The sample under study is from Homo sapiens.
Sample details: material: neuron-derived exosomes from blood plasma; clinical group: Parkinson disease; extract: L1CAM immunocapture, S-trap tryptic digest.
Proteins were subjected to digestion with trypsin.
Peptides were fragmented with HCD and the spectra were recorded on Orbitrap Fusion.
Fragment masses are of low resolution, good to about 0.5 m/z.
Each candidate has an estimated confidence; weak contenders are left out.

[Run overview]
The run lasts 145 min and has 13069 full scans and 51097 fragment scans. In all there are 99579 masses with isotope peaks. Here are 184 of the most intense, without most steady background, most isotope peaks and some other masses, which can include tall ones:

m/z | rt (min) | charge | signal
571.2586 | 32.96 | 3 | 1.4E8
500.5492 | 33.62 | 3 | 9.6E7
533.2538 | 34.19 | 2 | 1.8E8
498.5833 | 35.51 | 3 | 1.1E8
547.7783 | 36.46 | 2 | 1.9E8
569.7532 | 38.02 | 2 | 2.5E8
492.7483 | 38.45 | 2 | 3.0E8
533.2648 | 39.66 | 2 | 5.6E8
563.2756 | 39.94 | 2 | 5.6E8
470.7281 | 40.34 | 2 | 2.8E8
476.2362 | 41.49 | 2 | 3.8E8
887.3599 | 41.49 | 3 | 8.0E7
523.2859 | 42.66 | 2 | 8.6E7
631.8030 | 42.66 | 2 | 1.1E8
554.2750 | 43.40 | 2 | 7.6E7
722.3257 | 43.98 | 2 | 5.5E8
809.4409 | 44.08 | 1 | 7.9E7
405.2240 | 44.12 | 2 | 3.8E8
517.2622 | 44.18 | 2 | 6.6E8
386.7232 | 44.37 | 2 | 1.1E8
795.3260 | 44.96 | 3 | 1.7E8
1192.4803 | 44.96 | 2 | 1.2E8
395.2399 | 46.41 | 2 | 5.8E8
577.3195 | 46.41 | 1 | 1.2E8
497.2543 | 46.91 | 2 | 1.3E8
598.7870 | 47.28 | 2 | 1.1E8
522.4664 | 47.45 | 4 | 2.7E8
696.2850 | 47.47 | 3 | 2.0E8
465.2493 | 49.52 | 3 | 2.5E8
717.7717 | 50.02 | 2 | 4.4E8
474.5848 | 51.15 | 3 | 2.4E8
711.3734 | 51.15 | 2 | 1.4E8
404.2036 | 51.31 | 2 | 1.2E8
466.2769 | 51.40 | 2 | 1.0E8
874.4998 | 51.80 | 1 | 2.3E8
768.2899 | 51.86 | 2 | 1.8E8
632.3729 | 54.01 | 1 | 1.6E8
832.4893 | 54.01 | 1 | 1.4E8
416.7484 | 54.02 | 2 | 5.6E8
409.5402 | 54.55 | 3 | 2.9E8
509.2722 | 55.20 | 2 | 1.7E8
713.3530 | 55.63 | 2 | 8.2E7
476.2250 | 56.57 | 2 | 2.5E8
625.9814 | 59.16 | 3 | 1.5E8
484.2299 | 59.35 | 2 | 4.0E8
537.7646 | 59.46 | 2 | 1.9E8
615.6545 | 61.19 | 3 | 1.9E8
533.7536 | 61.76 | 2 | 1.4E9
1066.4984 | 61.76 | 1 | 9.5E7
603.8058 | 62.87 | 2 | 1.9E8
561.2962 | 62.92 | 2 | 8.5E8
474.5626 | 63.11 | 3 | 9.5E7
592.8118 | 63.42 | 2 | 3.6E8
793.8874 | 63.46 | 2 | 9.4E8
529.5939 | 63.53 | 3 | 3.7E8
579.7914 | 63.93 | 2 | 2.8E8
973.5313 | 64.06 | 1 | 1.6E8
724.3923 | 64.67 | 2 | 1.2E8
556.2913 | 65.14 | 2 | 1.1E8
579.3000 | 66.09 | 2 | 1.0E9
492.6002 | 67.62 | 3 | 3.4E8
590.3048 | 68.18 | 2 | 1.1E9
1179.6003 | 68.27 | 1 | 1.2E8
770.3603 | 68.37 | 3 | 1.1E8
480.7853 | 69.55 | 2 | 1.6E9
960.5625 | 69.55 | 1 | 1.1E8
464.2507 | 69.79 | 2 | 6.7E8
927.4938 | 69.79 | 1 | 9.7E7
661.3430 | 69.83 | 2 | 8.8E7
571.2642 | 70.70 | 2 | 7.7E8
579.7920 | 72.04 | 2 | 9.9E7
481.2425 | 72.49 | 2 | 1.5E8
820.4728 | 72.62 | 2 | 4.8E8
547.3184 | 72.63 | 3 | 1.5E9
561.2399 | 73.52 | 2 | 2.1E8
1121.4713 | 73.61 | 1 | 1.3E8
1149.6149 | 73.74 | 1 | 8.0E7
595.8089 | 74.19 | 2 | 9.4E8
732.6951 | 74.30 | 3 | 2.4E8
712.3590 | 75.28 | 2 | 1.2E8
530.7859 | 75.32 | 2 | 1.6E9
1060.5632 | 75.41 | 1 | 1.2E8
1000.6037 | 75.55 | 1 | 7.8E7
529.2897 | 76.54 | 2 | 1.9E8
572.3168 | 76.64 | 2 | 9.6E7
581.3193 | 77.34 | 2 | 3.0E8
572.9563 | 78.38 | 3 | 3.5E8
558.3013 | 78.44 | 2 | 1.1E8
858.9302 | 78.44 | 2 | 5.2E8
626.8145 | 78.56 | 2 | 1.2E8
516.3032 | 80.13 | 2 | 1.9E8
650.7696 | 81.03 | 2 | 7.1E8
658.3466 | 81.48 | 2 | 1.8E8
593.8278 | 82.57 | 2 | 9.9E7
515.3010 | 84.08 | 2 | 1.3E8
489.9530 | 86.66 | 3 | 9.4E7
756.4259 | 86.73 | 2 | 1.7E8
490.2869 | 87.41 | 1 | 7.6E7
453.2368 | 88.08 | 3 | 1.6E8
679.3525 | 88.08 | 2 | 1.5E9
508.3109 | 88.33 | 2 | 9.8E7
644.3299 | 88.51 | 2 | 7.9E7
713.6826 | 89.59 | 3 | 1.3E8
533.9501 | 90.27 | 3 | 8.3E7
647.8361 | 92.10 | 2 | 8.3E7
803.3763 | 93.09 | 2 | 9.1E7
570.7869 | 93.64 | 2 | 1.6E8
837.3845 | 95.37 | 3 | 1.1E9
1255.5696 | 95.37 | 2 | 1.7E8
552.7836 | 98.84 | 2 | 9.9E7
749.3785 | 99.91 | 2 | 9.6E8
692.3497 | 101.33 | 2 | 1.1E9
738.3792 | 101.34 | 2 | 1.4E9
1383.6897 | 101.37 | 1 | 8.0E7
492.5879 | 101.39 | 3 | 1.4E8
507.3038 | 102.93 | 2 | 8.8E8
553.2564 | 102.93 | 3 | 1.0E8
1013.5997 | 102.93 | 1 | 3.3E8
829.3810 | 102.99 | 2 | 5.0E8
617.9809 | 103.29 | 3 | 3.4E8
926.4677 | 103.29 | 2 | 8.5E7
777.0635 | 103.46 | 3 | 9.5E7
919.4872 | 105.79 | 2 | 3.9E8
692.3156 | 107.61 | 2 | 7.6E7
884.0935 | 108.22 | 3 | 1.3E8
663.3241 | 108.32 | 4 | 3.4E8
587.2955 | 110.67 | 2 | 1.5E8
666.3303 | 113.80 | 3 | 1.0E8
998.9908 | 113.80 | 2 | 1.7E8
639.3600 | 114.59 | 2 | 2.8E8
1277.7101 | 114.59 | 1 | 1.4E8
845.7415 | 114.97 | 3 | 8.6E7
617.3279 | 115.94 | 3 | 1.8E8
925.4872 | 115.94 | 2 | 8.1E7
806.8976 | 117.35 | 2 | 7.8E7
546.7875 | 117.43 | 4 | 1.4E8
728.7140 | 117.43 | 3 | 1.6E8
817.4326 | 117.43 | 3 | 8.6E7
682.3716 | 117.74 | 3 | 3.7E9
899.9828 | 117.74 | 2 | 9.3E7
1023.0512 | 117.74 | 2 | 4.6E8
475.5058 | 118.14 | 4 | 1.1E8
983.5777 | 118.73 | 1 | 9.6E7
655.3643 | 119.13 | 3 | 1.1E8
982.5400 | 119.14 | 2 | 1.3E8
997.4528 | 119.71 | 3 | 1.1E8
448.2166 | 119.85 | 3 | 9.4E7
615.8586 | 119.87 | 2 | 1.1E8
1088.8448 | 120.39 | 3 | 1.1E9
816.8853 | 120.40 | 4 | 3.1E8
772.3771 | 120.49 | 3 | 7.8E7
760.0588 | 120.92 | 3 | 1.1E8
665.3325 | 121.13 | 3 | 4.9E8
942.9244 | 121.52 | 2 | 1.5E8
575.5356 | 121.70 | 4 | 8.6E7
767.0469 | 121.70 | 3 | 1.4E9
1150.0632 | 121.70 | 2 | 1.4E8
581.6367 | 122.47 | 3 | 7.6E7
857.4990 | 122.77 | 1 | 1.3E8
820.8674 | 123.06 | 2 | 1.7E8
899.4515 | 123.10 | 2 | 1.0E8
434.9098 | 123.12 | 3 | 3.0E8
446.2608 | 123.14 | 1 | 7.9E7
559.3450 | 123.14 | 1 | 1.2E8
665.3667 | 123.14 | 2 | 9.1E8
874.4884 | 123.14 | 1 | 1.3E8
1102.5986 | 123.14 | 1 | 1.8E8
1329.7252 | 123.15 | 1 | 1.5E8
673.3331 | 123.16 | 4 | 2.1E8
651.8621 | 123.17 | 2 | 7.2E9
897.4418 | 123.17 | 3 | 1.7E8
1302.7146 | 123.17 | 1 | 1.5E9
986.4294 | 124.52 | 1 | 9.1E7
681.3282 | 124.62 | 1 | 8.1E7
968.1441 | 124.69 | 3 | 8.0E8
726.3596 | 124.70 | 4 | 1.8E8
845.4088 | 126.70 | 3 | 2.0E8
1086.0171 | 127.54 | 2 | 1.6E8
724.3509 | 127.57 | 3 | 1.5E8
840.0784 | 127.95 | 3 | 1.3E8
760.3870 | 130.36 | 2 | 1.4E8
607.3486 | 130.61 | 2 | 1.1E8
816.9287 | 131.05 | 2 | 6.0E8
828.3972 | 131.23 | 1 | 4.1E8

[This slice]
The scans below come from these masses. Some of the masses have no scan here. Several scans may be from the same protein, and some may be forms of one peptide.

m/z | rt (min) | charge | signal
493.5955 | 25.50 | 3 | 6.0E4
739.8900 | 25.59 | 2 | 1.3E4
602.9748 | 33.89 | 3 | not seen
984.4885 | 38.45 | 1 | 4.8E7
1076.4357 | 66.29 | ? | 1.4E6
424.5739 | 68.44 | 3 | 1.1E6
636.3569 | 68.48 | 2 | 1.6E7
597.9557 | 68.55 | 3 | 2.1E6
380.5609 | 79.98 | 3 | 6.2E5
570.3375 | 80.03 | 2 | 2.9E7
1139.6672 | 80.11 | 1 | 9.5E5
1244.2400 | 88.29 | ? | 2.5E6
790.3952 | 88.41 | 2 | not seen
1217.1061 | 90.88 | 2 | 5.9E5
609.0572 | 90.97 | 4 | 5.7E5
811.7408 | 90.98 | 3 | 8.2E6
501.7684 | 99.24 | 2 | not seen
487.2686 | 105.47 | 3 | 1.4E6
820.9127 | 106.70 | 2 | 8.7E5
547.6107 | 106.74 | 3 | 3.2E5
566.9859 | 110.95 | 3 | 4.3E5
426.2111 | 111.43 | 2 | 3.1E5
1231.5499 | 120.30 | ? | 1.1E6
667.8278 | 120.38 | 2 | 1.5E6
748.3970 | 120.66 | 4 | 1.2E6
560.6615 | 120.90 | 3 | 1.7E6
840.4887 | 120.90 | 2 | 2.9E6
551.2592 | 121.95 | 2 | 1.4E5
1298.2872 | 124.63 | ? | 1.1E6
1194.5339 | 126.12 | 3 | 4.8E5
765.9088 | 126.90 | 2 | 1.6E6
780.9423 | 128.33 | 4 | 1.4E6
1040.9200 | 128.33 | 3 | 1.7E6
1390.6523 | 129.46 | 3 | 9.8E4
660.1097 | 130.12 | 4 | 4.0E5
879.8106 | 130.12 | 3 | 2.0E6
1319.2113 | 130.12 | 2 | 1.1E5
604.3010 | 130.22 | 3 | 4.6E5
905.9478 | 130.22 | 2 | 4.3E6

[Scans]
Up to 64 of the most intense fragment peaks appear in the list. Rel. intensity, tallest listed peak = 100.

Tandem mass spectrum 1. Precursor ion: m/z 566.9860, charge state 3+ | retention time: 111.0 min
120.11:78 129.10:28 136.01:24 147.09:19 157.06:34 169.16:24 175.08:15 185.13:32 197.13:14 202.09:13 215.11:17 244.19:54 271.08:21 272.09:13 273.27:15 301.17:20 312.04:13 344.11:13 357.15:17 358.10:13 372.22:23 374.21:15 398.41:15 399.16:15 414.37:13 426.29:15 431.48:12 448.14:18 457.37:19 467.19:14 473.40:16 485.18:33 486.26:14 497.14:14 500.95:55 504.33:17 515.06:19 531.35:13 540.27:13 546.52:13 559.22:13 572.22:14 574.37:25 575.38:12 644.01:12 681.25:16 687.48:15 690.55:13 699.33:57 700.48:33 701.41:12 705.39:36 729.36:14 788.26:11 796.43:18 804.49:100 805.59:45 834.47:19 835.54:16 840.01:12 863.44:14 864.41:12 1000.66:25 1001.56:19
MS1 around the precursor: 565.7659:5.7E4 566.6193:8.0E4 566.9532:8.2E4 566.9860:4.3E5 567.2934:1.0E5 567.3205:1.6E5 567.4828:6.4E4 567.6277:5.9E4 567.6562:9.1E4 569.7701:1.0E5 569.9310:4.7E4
Peak assignments: imm(F) = 120.11, y1-H2O = 129.10, y1 = 147.09, a2 = 157.06, b2 = 185.13, y2 = 244.19, a4 = 301.17, y3 = 357.15, b6 = 485.18, b6 M+1 = 486.26, y9++ = 500.95, y4 = 504.33, y6 = 690.55, b8 = 699.33, b8 M+1 = 700.48, y14-H2O++ = 705.39, b9 = 796.43, y7 = 804.49, y7 M+1 = 805.59, y9 = 1000.66, y9 M+1 = 1001.56
Rank 1: IASGGVVDPVNSVFLPK [near certain]

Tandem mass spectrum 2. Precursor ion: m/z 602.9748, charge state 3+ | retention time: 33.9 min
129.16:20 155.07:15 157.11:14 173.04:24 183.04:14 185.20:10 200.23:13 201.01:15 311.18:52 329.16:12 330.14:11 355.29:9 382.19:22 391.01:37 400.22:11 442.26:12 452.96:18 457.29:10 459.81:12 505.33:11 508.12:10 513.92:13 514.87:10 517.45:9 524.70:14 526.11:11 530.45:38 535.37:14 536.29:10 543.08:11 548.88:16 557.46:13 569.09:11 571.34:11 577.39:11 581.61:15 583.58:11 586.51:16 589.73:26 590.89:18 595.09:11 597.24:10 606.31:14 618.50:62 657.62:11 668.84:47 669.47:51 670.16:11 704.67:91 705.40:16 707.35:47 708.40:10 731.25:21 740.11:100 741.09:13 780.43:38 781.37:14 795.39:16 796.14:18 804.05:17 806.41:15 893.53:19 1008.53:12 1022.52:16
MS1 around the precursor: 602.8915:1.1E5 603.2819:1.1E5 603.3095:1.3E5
Peak assignments: y1-H2O = 129.16, a2 = 173.04, b2-H2O = 183.04, b2 = 201.01, b3-H2O = 311.18, b3 = 329.16, b4-H2O = 382.19, y6++ or b9-H2O++ = 391.01, b4 or b9++ = 400.22, y10++ = 589.73, p-H2O+++ = 597.24, y11++ = 618.50, y12++ = 668.84, y13++ = 704.67, y14++ = 740.11, y6 = 780.43, y6 M+1 = 781.37, y15++ = 804.05, y8 = 1008.53
Rank 1: EAQAATGGIIDPHRNEK [near certain]

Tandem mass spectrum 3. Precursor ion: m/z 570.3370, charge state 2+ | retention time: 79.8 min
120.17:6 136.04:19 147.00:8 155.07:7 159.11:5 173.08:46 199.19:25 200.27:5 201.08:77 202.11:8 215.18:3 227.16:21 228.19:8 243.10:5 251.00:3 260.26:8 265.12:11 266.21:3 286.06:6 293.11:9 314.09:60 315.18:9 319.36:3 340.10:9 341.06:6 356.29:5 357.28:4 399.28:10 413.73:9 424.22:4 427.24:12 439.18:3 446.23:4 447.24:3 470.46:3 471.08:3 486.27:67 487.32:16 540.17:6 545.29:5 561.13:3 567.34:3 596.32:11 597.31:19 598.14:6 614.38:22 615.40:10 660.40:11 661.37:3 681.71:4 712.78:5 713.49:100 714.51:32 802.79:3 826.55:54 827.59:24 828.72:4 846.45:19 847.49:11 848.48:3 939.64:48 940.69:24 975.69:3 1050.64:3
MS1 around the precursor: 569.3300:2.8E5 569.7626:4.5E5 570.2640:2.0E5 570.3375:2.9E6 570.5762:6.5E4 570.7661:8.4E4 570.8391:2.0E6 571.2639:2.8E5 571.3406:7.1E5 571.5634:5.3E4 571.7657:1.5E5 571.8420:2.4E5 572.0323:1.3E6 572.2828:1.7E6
Peak assignments: y1 = 147.00, a2 = 173.08, b2 = 201.08, y2-NH3 = 243.10, y2 = 260.26, b3 = 314.09, a4 = 399.28, y7++ = 413.73, b4 = 427.24, y8++ = 470.46, y4 = 486.27, y4 M+1 = 487.32, y5-H2O = 596.32, y5-NH3 = 597.31, y5-NH3 M+1 = 598.14, y5 = 614.38, y5 M+1 = 615.40, y6 = 713.49, y6 M+1 = 714.51, y7 = 826.55, y7 M+1 = 827.59, y8 = 939.64, y8 M+1 = 940.69, b9-H2O = 975.69, y9-H2O = 1050.64
Rank 1: AELIVQPELK [near certain]

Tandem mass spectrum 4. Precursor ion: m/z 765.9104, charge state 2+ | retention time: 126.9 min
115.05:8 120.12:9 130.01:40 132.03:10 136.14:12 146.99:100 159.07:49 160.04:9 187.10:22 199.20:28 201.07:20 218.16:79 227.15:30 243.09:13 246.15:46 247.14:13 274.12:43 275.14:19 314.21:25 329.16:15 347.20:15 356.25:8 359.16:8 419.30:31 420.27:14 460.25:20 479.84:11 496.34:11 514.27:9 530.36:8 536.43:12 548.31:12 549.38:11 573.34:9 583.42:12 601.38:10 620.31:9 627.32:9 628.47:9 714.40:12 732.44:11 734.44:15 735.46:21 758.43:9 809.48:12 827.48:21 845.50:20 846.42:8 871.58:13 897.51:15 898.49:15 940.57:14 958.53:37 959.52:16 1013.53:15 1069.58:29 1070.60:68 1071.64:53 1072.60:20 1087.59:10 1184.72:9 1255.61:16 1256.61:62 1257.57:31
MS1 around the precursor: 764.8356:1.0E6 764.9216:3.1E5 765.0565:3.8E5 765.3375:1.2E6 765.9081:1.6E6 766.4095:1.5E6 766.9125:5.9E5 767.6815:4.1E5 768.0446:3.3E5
Peak assignments: y1 = 146.99, a2 = 199.20, y2-NH3 = 201.07, y2 = 218.16, b2 = 227.15, b3 = 314.21, y3-H2O = 329.16, y3 = 347.20, y4 = 460.25, y5 = 573.34, b6 = 627.32, b8-H2O = 809.48, b8 = 827.48, b9-H2O = 940.57, b9 = 958.53, b9 M+1 = 959.52, b11 = 1184.72
Rank 1: LISPESTVMLLEAQ [near certain]

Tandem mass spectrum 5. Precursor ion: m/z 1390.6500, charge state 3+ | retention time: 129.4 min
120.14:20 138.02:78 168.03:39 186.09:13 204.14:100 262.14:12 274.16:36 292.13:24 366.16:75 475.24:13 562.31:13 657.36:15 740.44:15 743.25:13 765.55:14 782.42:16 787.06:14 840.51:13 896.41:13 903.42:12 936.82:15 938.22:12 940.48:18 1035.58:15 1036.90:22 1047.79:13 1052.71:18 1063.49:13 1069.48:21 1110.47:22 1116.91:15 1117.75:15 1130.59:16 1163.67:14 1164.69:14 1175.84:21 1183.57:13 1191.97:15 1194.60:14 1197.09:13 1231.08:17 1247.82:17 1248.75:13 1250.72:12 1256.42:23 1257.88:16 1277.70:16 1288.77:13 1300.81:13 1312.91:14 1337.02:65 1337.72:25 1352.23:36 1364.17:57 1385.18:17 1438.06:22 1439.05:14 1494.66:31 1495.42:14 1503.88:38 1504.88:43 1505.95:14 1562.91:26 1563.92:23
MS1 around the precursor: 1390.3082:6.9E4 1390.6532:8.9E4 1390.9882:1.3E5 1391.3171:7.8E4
Peak assignments: imm(F) = 120.14, b6 = 740.44, y6 = 765.55, y13++ = 782.42, b8 = 940.48, b9 = 1069.48, y10 = 1250.72, b11-H2O = 1277.70, y22++ = 1288.77, y23++ = 1337.02, y25++ = 1438.06, y26++ = 1494.66
Rank 1: GYFNEELSEILSDPSDDTKGFFDPN[Deamidated]TEENLTYLQLK [toss-up]; GYFNEELSEILSDPSDDTKGFFDPNTEEN[Deamidated]LTYLQLK [long shot]
Same sequence; the site is what is uncertain.

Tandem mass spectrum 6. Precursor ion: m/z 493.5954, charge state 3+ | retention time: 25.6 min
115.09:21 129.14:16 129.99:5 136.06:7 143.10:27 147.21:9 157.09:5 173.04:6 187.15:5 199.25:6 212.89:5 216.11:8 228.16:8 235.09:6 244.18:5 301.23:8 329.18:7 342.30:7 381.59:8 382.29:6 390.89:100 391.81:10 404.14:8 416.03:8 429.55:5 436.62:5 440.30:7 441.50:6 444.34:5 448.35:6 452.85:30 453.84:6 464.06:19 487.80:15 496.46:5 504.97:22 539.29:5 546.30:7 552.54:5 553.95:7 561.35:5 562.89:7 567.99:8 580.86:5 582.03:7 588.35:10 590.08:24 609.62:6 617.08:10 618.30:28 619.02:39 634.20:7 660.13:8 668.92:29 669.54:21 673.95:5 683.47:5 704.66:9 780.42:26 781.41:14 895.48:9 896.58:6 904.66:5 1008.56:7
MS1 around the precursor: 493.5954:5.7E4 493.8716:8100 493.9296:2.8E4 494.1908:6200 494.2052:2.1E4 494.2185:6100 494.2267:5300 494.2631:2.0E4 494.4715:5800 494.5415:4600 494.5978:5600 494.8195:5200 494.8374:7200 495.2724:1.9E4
Compared with scan 2, this peptide measures about 328.14 Da lighter. Recurring here: that scan's y6, y8, y10++, y11++, y12++ and y13++.
Peak assignments: a2 = 115.09, y1-H2O = 129.14, b2 = 143.10, y1 = 147.21, a3 = 216.11, b3 = 244.18, b4 = 301.23, y6++ = 390.89, y7++ = 448.35, p-H2O+++ = 487.80, y8++ = 504.97, y4 = 546.30, y9++ = 561.35, y10++ = 590.08, y11++ = 618.30, y12-H2O++ = 660.13, y12++ = 668.92, y5 = 683.47, y13++ = 704.66, y6 = 780.42, y6 M+1 = 781.41, y7 = 895.48, y7 M+1 = 896.58, y8 = 1008.56
Rank 1: AATGGIIDPHRNEK [near certain]

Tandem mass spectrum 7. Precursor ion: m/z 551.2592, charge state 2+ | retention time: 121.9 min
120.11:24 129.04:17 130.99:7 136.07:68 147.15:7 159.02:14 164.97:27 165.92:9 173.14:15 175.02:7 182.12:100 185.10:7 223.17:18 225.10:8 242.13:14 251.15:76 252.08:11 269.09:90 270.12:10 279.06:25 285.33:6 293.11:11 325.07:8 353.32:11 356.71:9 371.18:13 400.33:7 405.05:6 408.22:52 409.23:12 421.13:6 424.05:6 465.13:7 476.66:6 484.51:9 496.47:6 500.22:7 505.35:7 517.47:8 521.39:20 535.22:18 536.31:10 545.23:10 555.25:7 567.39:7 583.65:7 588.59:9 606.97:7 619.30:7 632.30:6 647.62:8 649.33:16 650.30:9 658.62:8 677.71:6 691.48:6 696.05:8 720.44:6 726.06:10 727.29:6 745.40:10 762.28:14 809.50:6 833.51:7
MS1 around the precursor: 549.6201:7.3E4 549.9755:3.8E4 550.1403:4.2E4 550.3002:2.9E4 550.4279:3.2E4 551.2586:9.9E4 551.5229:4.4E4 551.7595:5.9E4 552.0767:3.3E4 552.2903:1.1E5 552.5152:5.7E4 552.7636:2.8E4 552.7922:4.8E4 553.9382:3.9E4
Peak assignments: imm(Y) = 136.07, y1 = 182.12, a2 = 251.15, y2 = 269.09, b2 = 279.06, b3 = 408.22, b3 M+1 = 409.23, b4 = 521.39, b5-NH3 = 632.30, b5 = 649.33, b5 M+1 = 650.30, b6-NH3 = 745.40, b6 = 762.28, b7 = 833.51
Rank 1: DYELQLASY [near certain]

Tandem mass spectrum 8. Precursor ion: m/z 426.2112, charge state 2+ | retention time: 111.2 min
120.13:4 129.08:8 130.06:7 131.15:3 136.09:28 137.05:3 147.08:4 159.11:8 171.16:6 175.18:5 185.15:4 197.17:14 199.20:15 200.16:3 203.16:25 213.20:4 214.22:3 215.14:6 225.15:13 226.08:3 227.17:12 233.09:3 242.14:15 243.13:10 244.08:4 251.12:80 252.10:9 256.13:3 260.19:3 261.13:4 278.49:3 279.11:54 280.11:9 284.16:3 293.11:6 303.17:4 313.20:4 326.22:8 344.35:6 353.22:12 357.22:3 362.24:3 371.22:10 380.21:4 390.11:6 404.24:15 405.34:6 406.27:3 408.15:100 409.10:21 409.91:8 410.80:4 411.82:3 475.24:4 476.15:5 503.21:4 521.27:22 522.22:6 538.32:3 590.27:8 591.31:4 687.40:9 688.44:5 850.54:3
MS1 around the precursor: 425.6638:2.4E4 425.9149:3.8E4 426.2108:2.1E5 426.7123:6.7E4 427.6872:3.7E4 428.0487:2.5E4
Against scan 7, this peptide measures about 250.10 Da lighter. The peaks in common include scan 7's b2, b3 and b4.
Peak assignments: imm(Y) = 136.09, y2-H2O = 185.15, y2 = 203.16, a2 = 251.12, b2-H2O = 261.13, b2 = 279.11, y3-H2O = 313.20, a3 = 380.21, b3-H2O = 390.11, b3 = 408.15, b3 M+1 = 409.10, b4-H2O = 503.21, b4 = 521.27, b4 M+1 = 522.22
Rank 1: DYELQLA [likely]

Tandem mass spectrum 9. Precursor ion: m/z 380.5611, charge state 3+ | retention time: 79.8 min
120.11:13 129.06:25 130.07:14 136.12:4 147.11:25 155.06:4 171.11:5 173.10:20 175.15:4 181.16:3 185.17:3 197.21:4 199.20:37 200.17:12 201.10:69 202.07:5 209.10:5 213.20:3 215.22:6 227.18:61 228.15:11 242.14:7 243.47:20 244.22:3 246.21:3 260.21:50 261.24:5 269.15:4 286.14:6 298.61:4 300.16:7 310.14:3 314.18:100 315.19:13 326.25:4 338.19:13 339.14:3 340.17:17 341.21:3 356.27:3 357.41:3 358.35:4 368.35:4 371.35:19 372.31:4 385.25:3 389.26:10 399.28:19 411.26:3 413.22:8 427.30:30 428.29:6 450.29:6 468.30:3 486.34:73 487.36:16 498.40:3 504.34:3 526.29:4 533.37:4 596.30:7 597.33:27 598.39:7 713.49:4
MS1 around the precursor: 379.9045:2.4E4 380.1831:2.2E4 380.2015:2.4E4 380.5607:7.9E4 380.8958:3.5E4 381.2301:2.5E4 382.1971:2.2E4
Same neutral mass as scan 3, at another charge and at about the same time. Shared peaks include that scan's b2, b3, b4, y1, y2, y4 and y6.
Peak assignments: y1-H2O = 129.06, y1 = 147.11, a2 = 173.10, b2 = 201.10, y2 = 260.21, a3 = 286.14, b3 = 314.18, y3 = 389.26, a4 = 399.28, b4 = 427.30, b4 M+1 = 428.29, y4-H2O = 468.30, y4 = 486.34, y4 M+1 = 487.36, y5-NH3 = 597.33, y5-NH3 M+1 = 598.39, y6 = 713.49
Rank 1: AELIVQPELK [near certain]

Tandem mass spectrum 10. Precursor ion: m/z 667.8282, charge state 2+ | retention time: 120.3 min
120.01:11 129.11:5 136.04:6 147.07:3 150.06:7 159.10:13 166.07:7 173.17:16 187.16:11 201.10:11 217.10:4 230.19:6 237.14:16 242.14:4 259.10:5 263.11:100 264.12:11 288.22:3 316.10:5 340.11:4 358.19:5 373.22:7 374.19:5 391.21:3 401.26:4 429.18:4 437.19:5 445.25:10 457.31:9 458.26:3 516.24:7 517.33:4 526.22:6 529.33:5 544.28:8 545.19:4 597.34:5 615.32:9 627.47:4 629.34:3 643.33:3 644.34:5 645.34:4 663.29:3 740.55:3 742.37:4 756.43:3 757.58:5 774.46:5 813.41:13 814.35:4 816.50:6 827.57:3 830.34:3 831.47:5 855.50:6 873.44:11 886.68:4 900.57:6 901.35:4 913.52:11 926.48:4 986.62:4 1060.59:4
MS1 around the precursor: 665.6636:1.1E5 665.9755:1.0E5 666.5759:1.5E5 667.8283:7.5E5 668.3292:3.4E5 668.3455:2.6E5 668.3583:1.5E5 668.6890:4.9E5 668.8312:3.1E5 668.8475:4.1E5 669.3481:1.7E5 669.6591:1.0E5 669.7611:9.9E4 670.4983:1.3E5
Peak assignments: imm(F) = 120.01, a2 = 159.10, y1 = 166.07, b2 = 187.16, y2 = 263.11, a3 = 288.22, b3 = 316.10, y3-H2O = 373.22, y3 = 391.21, b4 = 445.25, a5 = 516.24, b5-H2O = 526.22, b5 = 544.28, b5 M+1 = 545.19, b6-H2O = 597.34, b6 = 615.32, y7-NH3 = 774.46, b8-H2O = 813.41, b8-H2O M+1 = 814.35, b8 = 831.47, y8-NH3 = 873.44, b9-H2O = 926.48
Rank 1: SVEEVASEIQPF [near certain]

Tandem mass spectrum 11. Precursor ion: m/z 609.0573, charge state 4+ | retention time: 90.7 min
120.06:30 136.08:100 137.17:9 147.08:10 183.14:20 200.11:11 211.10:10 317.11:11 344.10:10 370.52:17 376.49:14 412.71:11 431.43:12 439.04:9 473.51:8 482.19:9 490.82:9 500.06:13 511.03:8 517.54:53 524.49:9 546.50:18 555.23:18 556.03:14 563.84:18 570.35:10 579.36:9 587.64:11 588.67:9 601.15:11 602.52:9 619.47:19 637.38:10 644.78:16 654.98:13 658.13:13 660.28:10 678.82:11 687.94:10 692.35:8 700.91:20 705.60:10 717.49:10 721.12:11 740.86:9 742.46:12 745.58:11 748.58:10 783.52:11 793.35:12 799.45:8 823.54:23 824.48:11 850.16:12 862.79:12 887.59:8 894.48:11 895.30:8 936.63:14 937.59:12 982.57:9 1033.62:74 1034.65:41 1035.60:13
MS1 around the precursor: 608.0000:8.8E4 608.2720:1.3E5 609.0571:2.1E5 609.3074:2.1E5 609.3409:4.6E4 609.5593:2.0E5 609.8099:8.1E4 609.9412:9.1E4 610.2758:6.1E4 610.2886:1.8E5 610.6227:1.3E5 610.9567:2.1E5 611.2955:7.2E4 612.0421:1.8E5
Peak assignments: imm(Y) = 136.08, y1 = 147.08, b2-NH3 = 183.14, b2 = 200.11, y9++ = 517.54, b11++ = 619.47, y6 = 660.28, b12++ = 700.91, b7 = 793.35, y7 = 823.54, y7 M+1 = 824.48, b15++ = 887.59, b8 = 894.48, y8 = 936.63, y9 = 1033.62, y9 M+1 = 1034.65
Rank 1: AQQIHSQTSQQYPLYDLDLGK [near certain]

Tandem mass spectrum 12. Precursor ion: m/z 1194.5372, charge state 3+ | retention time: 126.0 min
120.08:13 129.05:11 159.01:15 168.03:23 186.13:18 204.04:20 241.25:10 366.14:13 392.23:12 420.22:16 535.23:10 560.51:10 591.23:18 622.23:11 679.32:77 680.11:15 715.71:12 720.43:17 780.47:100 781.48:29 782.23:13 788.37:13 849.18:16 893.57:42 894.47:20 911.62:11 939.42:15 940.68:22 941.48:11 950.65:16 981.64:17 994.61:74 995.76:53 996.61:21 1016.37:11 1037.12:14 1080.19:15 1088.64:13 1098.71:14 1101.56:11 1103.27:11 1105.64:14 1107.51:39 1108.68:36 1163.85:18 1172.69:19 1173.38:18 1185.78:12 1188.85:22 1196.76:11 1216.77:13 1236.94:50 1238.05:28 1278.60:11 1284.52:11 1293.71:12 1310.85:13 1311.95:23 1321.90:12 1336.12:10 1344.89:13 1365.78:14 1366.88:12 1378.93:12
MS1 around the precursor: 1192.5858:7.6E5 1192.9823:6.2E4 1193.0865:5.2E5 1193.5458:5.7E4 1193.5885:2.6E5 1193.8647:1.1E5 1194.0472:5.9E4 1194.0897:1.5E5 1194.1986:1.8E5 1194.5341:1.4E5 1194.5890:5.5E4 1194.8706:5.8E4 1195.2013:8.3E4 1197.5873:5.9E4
Peak assignments: imm(F) = 120.08, imm(W) = 159.01, y4 = 420.22, y5 = 535.23, y6 = 622.23, y7 = 679.32, y8 = 780.47, y8 M+1 = 781.48, y9 = 893.57, y9 M+1 = 894.47, b8 = 939.42, y10 = 994.61, y10 M+1 = 995.76, b17++ = 1016.37, y11 = 1107.51, p-H2O+++ = 1188.85, b10 = 1196.76, y12 = 1236.94, y13 = 1365.78, y13 M+1 = 1366.88
Rank 1: GLIDYETFKELCEQECEWEEITITGSDGSTR [very likely]

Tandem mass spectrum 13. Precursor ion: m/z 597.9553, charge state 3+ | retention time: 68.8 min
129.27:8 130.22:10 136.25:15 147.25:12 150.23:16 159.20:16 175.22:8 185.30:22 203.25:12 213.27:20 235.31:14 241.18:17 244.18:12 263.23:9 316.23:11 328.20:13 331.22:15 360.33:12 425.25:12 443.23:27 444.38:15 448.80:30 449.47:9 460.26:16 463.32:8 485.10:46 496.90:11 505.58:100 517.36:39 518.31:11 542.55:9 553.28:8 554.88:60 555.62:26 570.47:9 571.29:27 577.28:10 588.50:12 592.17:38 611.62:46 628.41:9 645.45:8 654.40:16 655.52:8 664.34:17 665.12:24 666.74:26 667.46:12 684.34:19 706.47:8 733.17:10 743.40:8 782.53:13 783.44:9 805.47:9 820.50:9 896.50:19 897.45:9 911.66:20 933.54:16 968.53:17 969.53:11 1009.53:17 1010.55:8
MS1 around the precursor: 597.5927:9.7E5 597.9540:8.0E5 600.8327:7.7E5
Peak assignments: y1-H2O = 129.27, y1 = 147.25, y3++ = 175.22, b2 = 241.18, y2-H2O = 244.18, b3 = 328.20, y3-H2O = 331.22, b4-H2O = 425.25, b4 = 443.23, y8++ or b8++ = 448.80, y9++ = 505.58, y5 = 517.36, y5 M+1 = 518.31, b5-H2O = 553.28, y10++ = 554.88, b5 = 571.29, p-H2O+++ = 592.17, y11++ = 611.62, y6 = 654.40, y6 M+1 = 655.52, b6 = 684.34, y13++ = 733.17, y7 = 782.53, y8 or b8 = 896.50, y9 = 1009.53
Rank 1: [Gln->pyro-Glu]-QESDQLVLNQHPASDK [near certain]

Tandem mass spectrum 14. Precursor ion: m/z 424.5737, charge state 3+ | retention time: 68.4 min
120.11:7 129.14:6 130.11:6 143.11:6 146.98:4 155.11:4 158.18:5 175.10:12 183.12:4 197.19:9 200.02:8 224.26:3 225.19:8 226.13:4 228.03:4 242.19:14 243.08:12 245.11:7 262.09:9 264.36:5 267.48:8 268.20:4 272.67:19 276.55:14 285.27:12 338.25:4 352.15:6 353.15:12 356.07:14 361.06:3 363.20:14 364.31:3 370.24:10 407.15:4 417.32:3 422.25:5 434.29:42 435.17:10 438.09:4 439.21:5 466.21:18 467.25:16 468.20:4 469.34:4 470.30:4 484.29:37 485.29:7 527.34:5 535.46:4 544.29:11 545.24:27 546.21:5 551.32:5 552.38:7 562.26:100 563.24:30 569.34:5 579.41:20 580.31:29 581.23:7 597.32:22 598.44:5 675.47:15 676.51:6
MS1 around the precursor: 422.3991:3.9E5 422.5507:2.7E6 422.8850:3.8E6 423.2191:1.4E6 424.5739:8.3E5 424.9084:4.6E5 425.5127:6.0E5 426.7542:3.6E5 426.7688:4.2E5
Peak assignments: y1 = 175.10, b2 = 242.19, y2-NH3 = 245.11, y2 = 262.09, y5-H2O++ = 272.67, y6++ = 338.25, b3-NH3 = 353.15, b6++ = 356.07, y3 = 363.20, y3 M+1 = 364.31, b3 = 370.24, y4 = 434.29, y4 M+1 = 435.17, b4-H2O = 466.21, b4 = 484.29, b4 M+1 = 485.29, y5-H2O = 544.29, y5-NH3 = 545.24, y5-NH3 M+1 = 546.21, y5 = 562.26, y5 M+1 = 563.24, b5-NH3 = 580.31, b5-NH3 M+1 = 581.23, b5 = 597.32, b5 M+1 = 598.44, y6 = 675.47, y6 M+1 = 676.51
Rank 1: QLQNIIQATSR [near certain]

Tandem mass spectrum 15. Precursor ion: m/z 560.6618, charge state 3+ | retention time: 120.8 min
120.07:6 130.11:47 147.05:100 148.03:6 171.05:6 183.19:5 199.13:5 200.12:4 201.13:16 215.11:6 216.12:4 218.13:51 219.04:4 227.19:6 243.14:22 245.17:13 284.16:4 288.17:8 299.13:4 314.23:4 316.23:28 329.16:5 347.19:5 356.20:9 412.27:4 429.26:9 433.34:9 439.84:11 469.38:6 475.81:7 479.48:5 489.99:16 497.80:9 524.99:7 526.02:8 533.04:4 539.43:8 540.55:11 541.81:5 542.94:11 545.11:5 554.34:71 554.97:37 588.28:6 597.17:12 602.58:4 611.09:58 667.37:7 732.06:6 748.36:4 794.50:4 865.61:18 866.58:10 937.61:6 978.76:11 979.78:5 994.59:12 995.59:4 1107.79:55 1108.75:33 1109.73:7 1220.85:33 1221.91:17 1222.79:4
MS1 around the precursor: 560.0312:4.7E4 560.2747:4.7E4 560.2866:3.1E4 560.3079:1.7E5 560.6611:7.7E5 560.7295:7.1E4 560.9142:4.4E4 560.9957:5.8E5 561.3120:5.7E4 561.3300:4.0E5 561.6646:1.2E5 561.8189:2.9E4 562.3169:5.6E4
Peak assignments: y1-NH3 = 130.11, y1 = 147.05, b2 = 171.05, y2-NH3 = 201.13, y2 = 218.13, b3 = 284.16, y3-H2O = 329.16, y3 = 347.19, b9++ = 433.34, b10++ = 489.99, b5 = 539.43, b11++ = 554.34, b12++ = 611.09, b14++ = 732.06, b8 = 794.50, b9 = 865.61, b9 M+1 = 866.58, b10 = 978.76, b10 M+1 = 979.78, b11 = 1107.79, b11 M+1 = 1108.75, b12 = 1220.85, b12 M+1 = 1221.91
Rank 1: IGLVRPGTALELLEAQ [near certain]

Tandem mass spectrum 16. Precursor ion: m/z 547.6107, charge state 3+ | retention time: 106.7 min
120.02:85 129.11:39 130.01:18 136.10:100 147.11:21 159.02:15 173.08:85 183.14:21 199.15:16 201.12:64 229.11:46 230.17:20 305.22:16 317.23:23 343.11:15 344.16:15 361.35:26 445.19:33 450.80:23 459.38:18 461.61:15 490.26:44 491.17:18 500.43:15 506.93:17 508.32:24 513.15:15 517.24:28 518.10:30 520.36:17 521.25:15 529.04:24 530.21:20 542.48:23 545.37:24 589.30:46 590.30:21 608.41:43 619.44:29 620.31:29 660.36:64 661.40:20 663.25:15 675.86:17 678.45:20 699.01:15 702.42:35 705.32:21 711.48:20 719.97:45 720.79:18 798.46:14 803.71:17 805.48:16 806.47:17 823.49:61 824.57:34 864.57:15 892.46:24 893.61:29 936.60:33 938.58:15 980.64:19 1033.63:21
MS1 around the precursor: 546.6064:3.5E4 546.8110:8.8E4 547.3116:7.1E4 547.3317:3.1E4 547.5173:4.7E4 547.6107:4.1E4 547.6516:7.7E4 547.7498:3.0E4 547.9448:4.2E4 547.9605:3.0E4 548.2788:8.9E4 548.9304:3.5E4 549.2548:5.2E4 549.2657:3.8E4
Compared with scan 11, this peptide measures about 792.39 Da lighter. Shared peaks include scan 11's y1, y6, y7, y8, y9 and y9++.
Peak assignments: y1-H2O = 129.11, imm(Y) = 136.10, y1 = 147.11, y3 or b3 = 317.23, b4 = 445.19, y9++ = 517.24, y5 = 545.37, b5 = 608.41, y6 = 660.36, y6 M+1 = 661.40, y11++ or b11++ = 663.25, b6 = 705.32, y7 = 823.49, y7 M+1 = 824.57, y8 = 936.60, y9 = 1033.63
Rank 1: TSQQYPLYDLDLGK [near certain]

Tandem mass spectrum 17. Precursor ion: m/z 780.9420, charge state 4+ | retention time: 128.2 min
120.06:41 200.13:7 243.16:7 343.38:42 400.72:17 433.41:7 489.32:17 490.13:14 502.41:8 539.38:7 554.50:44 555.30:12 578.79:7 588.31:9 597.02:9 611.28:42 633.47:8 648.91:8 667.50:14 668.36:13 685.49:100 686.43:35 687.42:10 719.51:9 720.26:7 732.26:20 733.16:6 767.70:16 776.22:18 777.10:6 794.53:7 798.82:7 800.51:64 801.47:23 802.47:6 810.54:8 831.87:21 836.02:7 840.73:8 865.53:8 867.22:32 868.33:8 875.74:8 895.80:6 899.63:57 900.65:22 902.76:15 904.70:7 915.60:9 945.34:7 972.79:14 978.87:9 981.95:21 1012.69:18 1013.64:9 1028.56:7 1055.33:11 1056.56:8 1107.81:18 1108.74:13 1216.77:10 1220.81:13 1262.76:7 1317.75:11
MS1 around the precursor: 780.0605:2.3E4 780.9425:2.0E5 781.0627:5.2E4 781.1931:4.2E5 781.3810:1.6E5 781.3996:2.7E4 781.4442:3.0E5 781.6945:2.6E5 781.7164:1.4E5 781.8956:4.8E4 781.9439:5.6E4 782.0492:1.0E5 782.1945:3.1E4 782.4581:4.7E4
Relative to scan 15, this peptide measures about 1440.78 Da heavier. Shared peaks include scan 15's b5, b9, b9++, b11, b11++, b12, b12++ and b14++.
Peak assignments: imm(F) = 120.06, y6++ = 343.38, b9++ = 433.41, y4 = 489.32, b5 = 539.38, b11++ = 554.50, y5 = 588.31, b12++ = 611.28, y6-H2O or b13++ = 667.50, y6 = 685.49, y6 M+1 = 686.43, b14++ = 732.26, b15++ = 767.70, y7 = 800.51, y7 M+1 = 801.47, b16++ = 831.87, b9 = 865.53, b17++ = 867.22, y8 = 899.63, y8 M+1 = 900.65, b18++ = 902.76, b20-H2O++ = 972.79, b20++ = 981.95, y9 = 1012.69, y9 M+1 = 1013.64, b21++ = 1055.33, b11 = 1107.81, b11 M+1 = 1108.74, y11 = 1216.77, b12 = 1220.81, y12 = 1317.75
Rank 1: IGLVRPGTALELLEAQAATGFIVDPVSNLR [near certain]

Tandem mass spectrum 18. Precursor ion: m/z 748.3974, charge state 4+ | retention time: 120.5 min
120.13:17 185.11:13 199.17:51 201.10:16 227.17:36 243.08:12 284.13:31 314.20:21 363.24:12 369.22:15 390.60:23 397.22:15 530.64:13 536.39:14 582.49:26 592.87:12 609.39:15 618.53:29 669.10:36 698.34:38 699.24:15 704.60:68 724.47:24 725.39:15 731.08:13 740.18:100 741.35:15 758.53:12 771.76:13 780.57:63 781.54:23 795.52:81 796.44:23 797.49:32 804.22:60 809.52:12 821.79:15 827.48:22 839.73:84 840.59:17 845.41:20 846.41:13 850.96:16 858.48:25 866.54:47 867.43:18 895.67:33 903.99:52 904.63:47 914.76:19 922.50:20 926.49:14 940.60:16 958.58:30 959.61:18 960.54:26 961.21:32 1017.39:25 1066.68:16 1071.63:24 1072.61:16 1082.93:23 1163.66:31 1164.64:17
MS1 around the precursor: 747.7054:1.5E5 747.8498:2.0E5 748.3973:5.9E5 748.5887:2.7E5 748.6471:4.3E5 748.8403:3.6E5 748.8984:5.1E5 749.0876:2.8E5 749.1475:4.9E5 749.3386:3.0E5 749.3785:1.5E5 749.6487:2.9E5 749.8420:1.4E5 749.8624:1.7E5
Against scan 2, this peptide measures about 1183.66 Da heavier. Shared peaks include that scan's y6, y11++, y12++, y13++, y14++ and y15++.
Peak assignments: a2 = 199.17, b2 = 227.17, b3 = 314.20, y15+++ or b10++ = 536.39, b6-H2O = 609.39, y11++ = 618.53, y12++ = 669.10, y13++ = 704.60, y14++ = 740.18, y6 = 780.57, y6 M+1 = 781.54, y15++ = 804.22, b8-H2O = 809.52, b8 = 827.48, y16++ = 839.73, y7 = 895.67, y17++ = 903.99, y26+++ = 922.50, b9-H2O = 940.60, b9 = 958.58, b9 M+1 = 959.61, y18++ = 960.54, y19++ = 1017.39, b10 = 1071.63, b10 M+1 = 1072.61, y20++ = 1082.93
Rank 1: LISPESTVMLLEAQAATGGIIDPHRNEK [near certain]

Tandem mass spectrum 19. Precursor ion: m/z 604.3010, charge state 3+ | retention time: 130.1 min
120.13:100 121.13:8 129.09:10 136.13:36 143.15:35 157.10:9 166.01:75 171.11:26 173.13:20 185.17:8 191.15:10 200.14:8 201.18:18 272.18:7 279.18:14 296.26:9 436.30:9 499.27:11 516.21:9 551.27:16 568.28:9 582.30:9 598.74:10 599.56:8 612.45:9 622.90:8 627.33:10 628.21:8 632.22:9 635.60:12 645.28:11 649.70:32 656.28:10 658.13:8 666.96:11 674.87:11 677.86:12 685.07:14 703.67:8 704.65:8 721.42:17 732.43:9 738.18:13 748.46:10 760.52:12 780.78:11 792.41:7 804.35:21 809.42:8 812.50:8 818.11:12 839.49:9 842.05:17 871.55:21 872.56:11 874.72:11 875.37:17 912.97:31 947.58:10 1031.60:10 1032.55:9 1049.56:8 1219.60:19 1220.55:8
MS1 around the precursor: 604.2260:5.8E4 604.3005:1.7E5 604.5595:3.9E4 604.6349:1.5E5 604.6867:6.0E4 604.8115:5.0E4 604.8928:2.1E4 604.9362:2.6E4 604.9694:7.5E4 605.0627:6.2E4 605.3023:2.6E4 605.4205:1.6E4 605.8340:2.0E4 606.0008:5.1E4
Peak assignments: imm(F) = 120.13, imm(Y) = 136.13, a2 = 143.15, y1 = 166.01, b2 = 171.11, b3 = 272.18, y2 = 279.18, b13++ = 666.96, b7 = 721.42, b9 = 947.58, b12 = 1219.60, b12 M+1 = 1220.55
Rank 1: AVTGYNDPETGNIISLF [near certain]

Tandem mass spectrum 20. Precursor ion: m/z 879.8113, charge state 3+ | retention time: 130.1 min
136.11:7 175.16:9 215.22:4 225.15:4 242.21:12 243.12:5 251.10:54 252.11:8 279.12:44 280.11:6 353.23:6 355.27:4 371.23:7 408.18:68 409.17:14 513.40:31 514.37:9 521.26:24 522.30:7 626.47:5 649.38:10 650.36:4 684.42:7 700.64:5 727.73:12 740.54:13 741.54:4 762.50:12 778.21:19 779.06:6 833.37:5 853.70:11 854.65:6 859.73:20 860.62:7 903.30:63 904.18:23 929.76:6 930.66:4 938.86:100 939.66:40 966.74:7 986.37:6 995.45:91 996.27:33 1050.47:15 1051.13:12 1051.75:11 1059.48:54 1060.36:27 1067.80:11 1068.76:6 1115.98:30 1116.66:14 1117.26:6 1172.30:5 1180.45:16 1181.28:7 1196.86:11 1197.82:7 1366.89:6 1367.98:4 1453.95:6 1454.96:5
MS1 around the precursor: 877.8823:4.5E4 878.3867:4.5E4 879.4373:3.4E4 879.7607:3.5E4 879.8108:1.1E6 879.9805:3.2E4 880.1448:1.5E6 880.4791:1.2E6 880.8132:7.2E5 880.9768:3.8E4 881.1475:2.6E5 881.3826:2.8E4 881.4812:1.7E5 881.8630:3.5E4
Relative to scan 7, the neutral mass is about 1535.91 Da heavier. The peaks in common include scan 7's b2, b3, b4, b5, b6 and b7.
Peak assignments: imm(Y) = 136.11, y1 = 175.16, a2 = 251.10, b2 = 279.12, b3 = 408.18, b3 M+1 = 409.17, y4 = 513.40, y4 M+1 = 514.37, b4 = 521.26, b4 M+1 = 522.30, y5 = 626.47, b5 = 649.38, b5 M+1 = 650.36, y12++ = 684.42, y13++ = 727.73, y6 = 740.54, y6 M+1 = 741.54, b6 = 762.50, y14++ = 778.21, b7 = 833.37, y7 = 853.70, y7 M+1 = 854.65, y15++ = 859.73, y16++ = 903.30, y17-H2O++ = 929.76, y17++ = 938.86, y8 = 966.74, y18++ = 995.45, y19++ = 1059.48, y9 = 1067.80, y9 M+1 = 1068.76, y20++ = 1115.98, y21++ = 1180.45, y10 = 1196.86, y10 M+1 = 1197.82, y12 = 1366.89, y12 M+1 = 1367.98, y13 = 1453.95, y13 M+1 = 1454.96
Rank 1: DYELQLASYTSGLETLLNIPIKR [near certain]

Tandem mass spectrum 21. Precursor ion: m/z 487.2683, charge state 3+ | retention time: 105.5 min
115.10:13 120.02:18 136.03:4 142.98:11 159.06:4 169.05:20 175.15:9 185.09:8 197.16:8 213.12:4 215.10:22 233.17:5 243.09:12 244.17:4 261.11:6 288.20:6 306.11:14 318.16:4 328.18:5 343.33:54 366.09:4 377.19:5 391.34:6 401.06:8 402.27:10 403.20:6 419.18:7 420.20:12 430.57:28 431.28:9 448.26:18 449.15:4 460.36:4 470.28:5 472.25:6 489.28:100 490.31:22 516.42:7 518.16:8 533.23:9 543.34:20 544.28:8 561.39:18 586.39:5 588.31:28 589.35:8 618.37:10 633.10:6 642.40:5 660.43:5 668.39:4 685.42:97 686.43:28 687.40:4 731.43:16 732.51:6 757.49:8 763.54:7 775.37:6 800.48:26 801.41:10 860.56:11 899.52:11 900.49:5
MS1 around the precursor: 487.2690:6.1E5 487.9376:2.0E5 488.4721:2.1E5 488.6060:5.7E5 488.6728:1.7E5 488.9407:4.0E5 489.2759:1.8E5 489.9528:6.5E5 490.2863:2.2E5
Relative to scan 17, this peptide measures about 1660.96 Da lighter. Recurring here: scan 17's y4, y5, y6, y6++, y7 and y8.
Peak assignments: a2 = 115.10, imm(F) = 120.02, b2 = 142.98, y1 = 175.15, y2 = 288.20, y6++ = 343.33, y7++ = 401.06, y3 = 402.27, a5 = 420.20, b5 = 448.26, b5 M+1 = 449.15, y4-NH3 = 472.25, y4 = 489.28, y4 M+1 = 490.31, b6-H2O = 543.34, b6-H2O M+1 = 544.28, b6 = 561.39, y5 = 588.31, y5 M+1 = 589.35, b7-H2O = 642.40, b7 = 660.43, y6-NH3 = 668.39, y6 = 685.42, y6 M+1 = 686.43, b8 = 775.37, y7 = 800.48, y7 M+1 = 801.41, y8 = 899.52, y8 M+1 = 900.49
Rank 1: AATGFIVDPVSNLR [near certain]

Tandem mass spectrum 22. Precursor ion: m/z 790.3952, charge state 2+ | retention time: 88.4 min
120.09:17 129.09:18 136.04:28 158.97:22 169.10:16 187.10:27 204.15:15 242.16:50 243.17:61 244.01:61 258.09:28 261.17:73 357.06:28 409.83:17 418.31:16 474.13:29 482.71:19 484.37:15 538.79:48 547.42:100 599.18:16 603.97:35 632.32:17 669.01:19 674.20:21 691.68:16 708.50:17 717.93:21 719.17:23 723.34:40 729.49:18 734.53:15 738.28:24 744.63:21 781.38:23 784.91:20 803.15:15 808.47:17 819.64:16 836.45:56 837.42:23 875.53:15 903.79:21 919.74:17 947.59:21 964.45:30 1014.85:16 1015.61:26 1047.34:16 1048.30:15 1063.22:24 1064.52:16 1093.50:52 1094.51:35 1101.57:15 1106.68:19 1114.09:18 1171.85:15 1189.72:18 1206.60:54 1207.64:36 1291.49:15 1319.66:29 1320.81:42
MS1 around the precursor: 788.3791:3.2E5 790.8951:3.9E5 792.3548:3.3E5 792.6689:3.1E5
Peak assignments: y2-H2O = 243.17, y2 = 261.17, b8++ = 482.71, b9++ = 547.42, b10++ = 603.97, b6 = 723.34, p-H2O++ = 781.38, b7 = 836.45, b7 M+1 = 837.42, b8 = 964.45, b9 = 1093.50, b9 M+1 = 1094.51, b10 = 1206.60, b10 M+1 = 1207.64, b11 = 1319.66
Rank 1: HQNQNTIQELLQN [near certain]

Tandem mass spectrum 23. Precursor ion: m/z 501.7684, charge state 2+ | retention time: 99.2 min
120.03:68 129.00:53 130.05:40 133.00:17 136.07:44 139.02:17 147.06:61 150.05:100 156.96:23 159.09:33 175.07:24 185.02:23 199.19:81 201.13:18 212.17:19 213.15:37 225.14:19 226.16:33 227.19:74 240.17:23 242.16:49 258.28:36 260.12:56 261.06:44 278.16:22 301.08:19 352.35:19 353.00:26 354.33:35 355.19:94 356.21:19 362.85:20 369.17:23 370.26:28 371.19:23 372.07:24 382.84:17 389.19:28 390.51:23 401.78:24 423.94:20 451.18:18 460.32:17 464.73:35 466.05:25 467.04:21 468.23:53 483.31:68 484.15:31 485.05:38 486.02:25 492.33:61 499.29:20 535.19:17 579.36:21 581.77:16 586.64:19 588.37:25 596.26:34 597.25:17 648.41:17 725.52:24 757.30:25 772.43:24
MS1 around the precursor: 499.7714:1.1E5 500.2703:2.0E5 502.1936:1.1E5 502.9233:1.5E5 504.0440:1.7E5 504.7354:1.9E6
Peak assignments: y1 = 150.05, a2 = 199.19, b2 = 227.19, y2-H2O = 260.12, y2 = 278.16, b3 = 355.19, b3 M+1 = 356.21, b4 = 468.23, y4 = 535.19, b5-NH3 = 579.36, b5 = 596.26, b5 M+1 = 597.25, b6 = 725.52
Rank 1: LLQLQEQM [near certain]

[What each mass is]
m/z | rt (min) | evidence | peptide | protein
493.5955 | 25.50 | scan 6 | AATGGIIDPHRNEK | DSP
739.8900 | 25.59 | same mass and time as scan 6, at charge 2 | AATGGIIDPHRNEK | DSP
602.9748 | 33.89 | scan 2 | EAQAATGGIIDPHRNEK | DSP
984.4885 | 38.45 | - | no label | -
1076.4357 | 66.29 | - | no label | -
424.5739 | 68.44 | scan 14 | QLQNIIQATSR | DSP
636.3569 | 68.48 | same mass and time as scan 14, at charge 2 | QLQNIIQATSR | DSP
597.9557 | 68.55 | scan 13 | [Gln->pyro-Glu]-QESDQLVLNQHPASDK | DSP
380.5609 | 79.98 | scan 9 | AELIVQPELK | DSP
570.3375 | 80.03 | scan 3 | AELIVQPELK | DSP
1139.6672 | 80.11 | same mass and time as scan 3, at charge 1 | AELIVQPELK | DSP
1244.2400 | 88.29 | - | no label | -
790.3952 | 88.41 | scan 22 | HQNQNTIQELLQN | DSP
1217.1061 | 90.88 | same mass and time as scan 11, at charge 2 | AQQIHSQTSQQYPLYDLDLGK | DSP
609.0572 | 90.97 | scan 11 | AQQIHSQTSQQYPLYDLDLGK | DSP
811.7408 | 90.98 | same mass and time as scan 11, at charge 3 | AQQIHSQTSQQYPLYDLDLGK | DSP
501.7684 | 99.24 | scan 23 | LLQLQEQM | DSP
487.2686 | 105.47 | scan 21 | AATGFIVDPVSNLR | DSP
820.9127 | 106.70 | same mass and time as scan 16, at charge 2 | TSQQYPLYDLDLGK | DSP
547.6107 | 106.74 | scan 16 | TSQQYPLYDLDLGK | DSP
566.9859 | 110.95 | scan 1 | IASGGVVDPVNSVFLPK | DSP
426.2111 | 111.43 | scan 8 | DYELQLA (uncertain) | DSP, if the peptide is right
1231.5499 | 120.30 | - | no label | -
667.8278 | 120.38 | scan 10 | SVEEVASEIQPF | DSP
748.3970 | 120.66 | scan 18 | LISPESTVMLLEAQAATGGIIDPHRNEK | DSP
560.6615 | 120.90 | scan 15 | IGLVRPGTALELLEAQ | DSP
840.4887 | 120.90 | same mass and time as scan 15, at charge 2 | IGLVRPGTALELLEAQ | DSP
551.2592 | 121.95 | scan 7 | DYELQLASY | DSP
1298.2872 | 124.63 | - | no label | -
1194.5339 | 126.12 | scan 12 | GLIDYETFKELCEQECEWEEITITGSDGSTR | DSP
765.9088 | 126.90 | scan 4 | LISPESTVMLLEAQ | DSP
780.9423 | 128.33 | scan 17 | IGLVRPGTALELLEAQAATGFIVDPVSNLR | DSP
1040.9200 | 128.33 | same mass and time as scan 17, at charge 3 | IGLVRPGTALELLEAQAATGFIVDPVSNLR | DSP
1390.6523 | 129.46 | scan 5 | GYFNEELSEILSDPSDDTKGFFDPN[Deamidated]TEENLTYLQLK (uncertain) | DSP, if the peptide is right
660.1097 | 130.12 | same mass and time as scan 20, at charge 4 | DYELQLASYTSGLETLLNIPIKR | DSP
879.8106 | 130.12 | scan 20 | DYELQLASYTSGLETLLNIPIKR | DSP
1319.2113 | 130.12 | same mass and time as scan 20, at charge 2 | DYELQLASYTSGLETLLNIPIKR | DSP
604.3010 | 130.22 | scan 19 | AVTGYNDPETGNIISLF | DSP
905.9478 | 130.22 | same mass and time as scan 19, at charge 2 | AVTGYNDPETGNIISLF | DSP

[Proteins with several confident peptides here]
- Scans 1, 2, 3, 4, 6, 7, 9, 10, 11, 12, 13, 14, 15, 16, 17, 18, 19, 20, 21, 22 and 23: 20 peptides of Desmoplakin (DSP, P15924). These scans cover residues 65-77, 85-94, 142-149, 271-281, 331-346, 835-855, 960-982, 2000-2011, 2039-2066, 2129-2145, 2280-2309, 2335-2351 and 2486-2516 of its 2871 residues. Scans 5 and 8 may belong here too.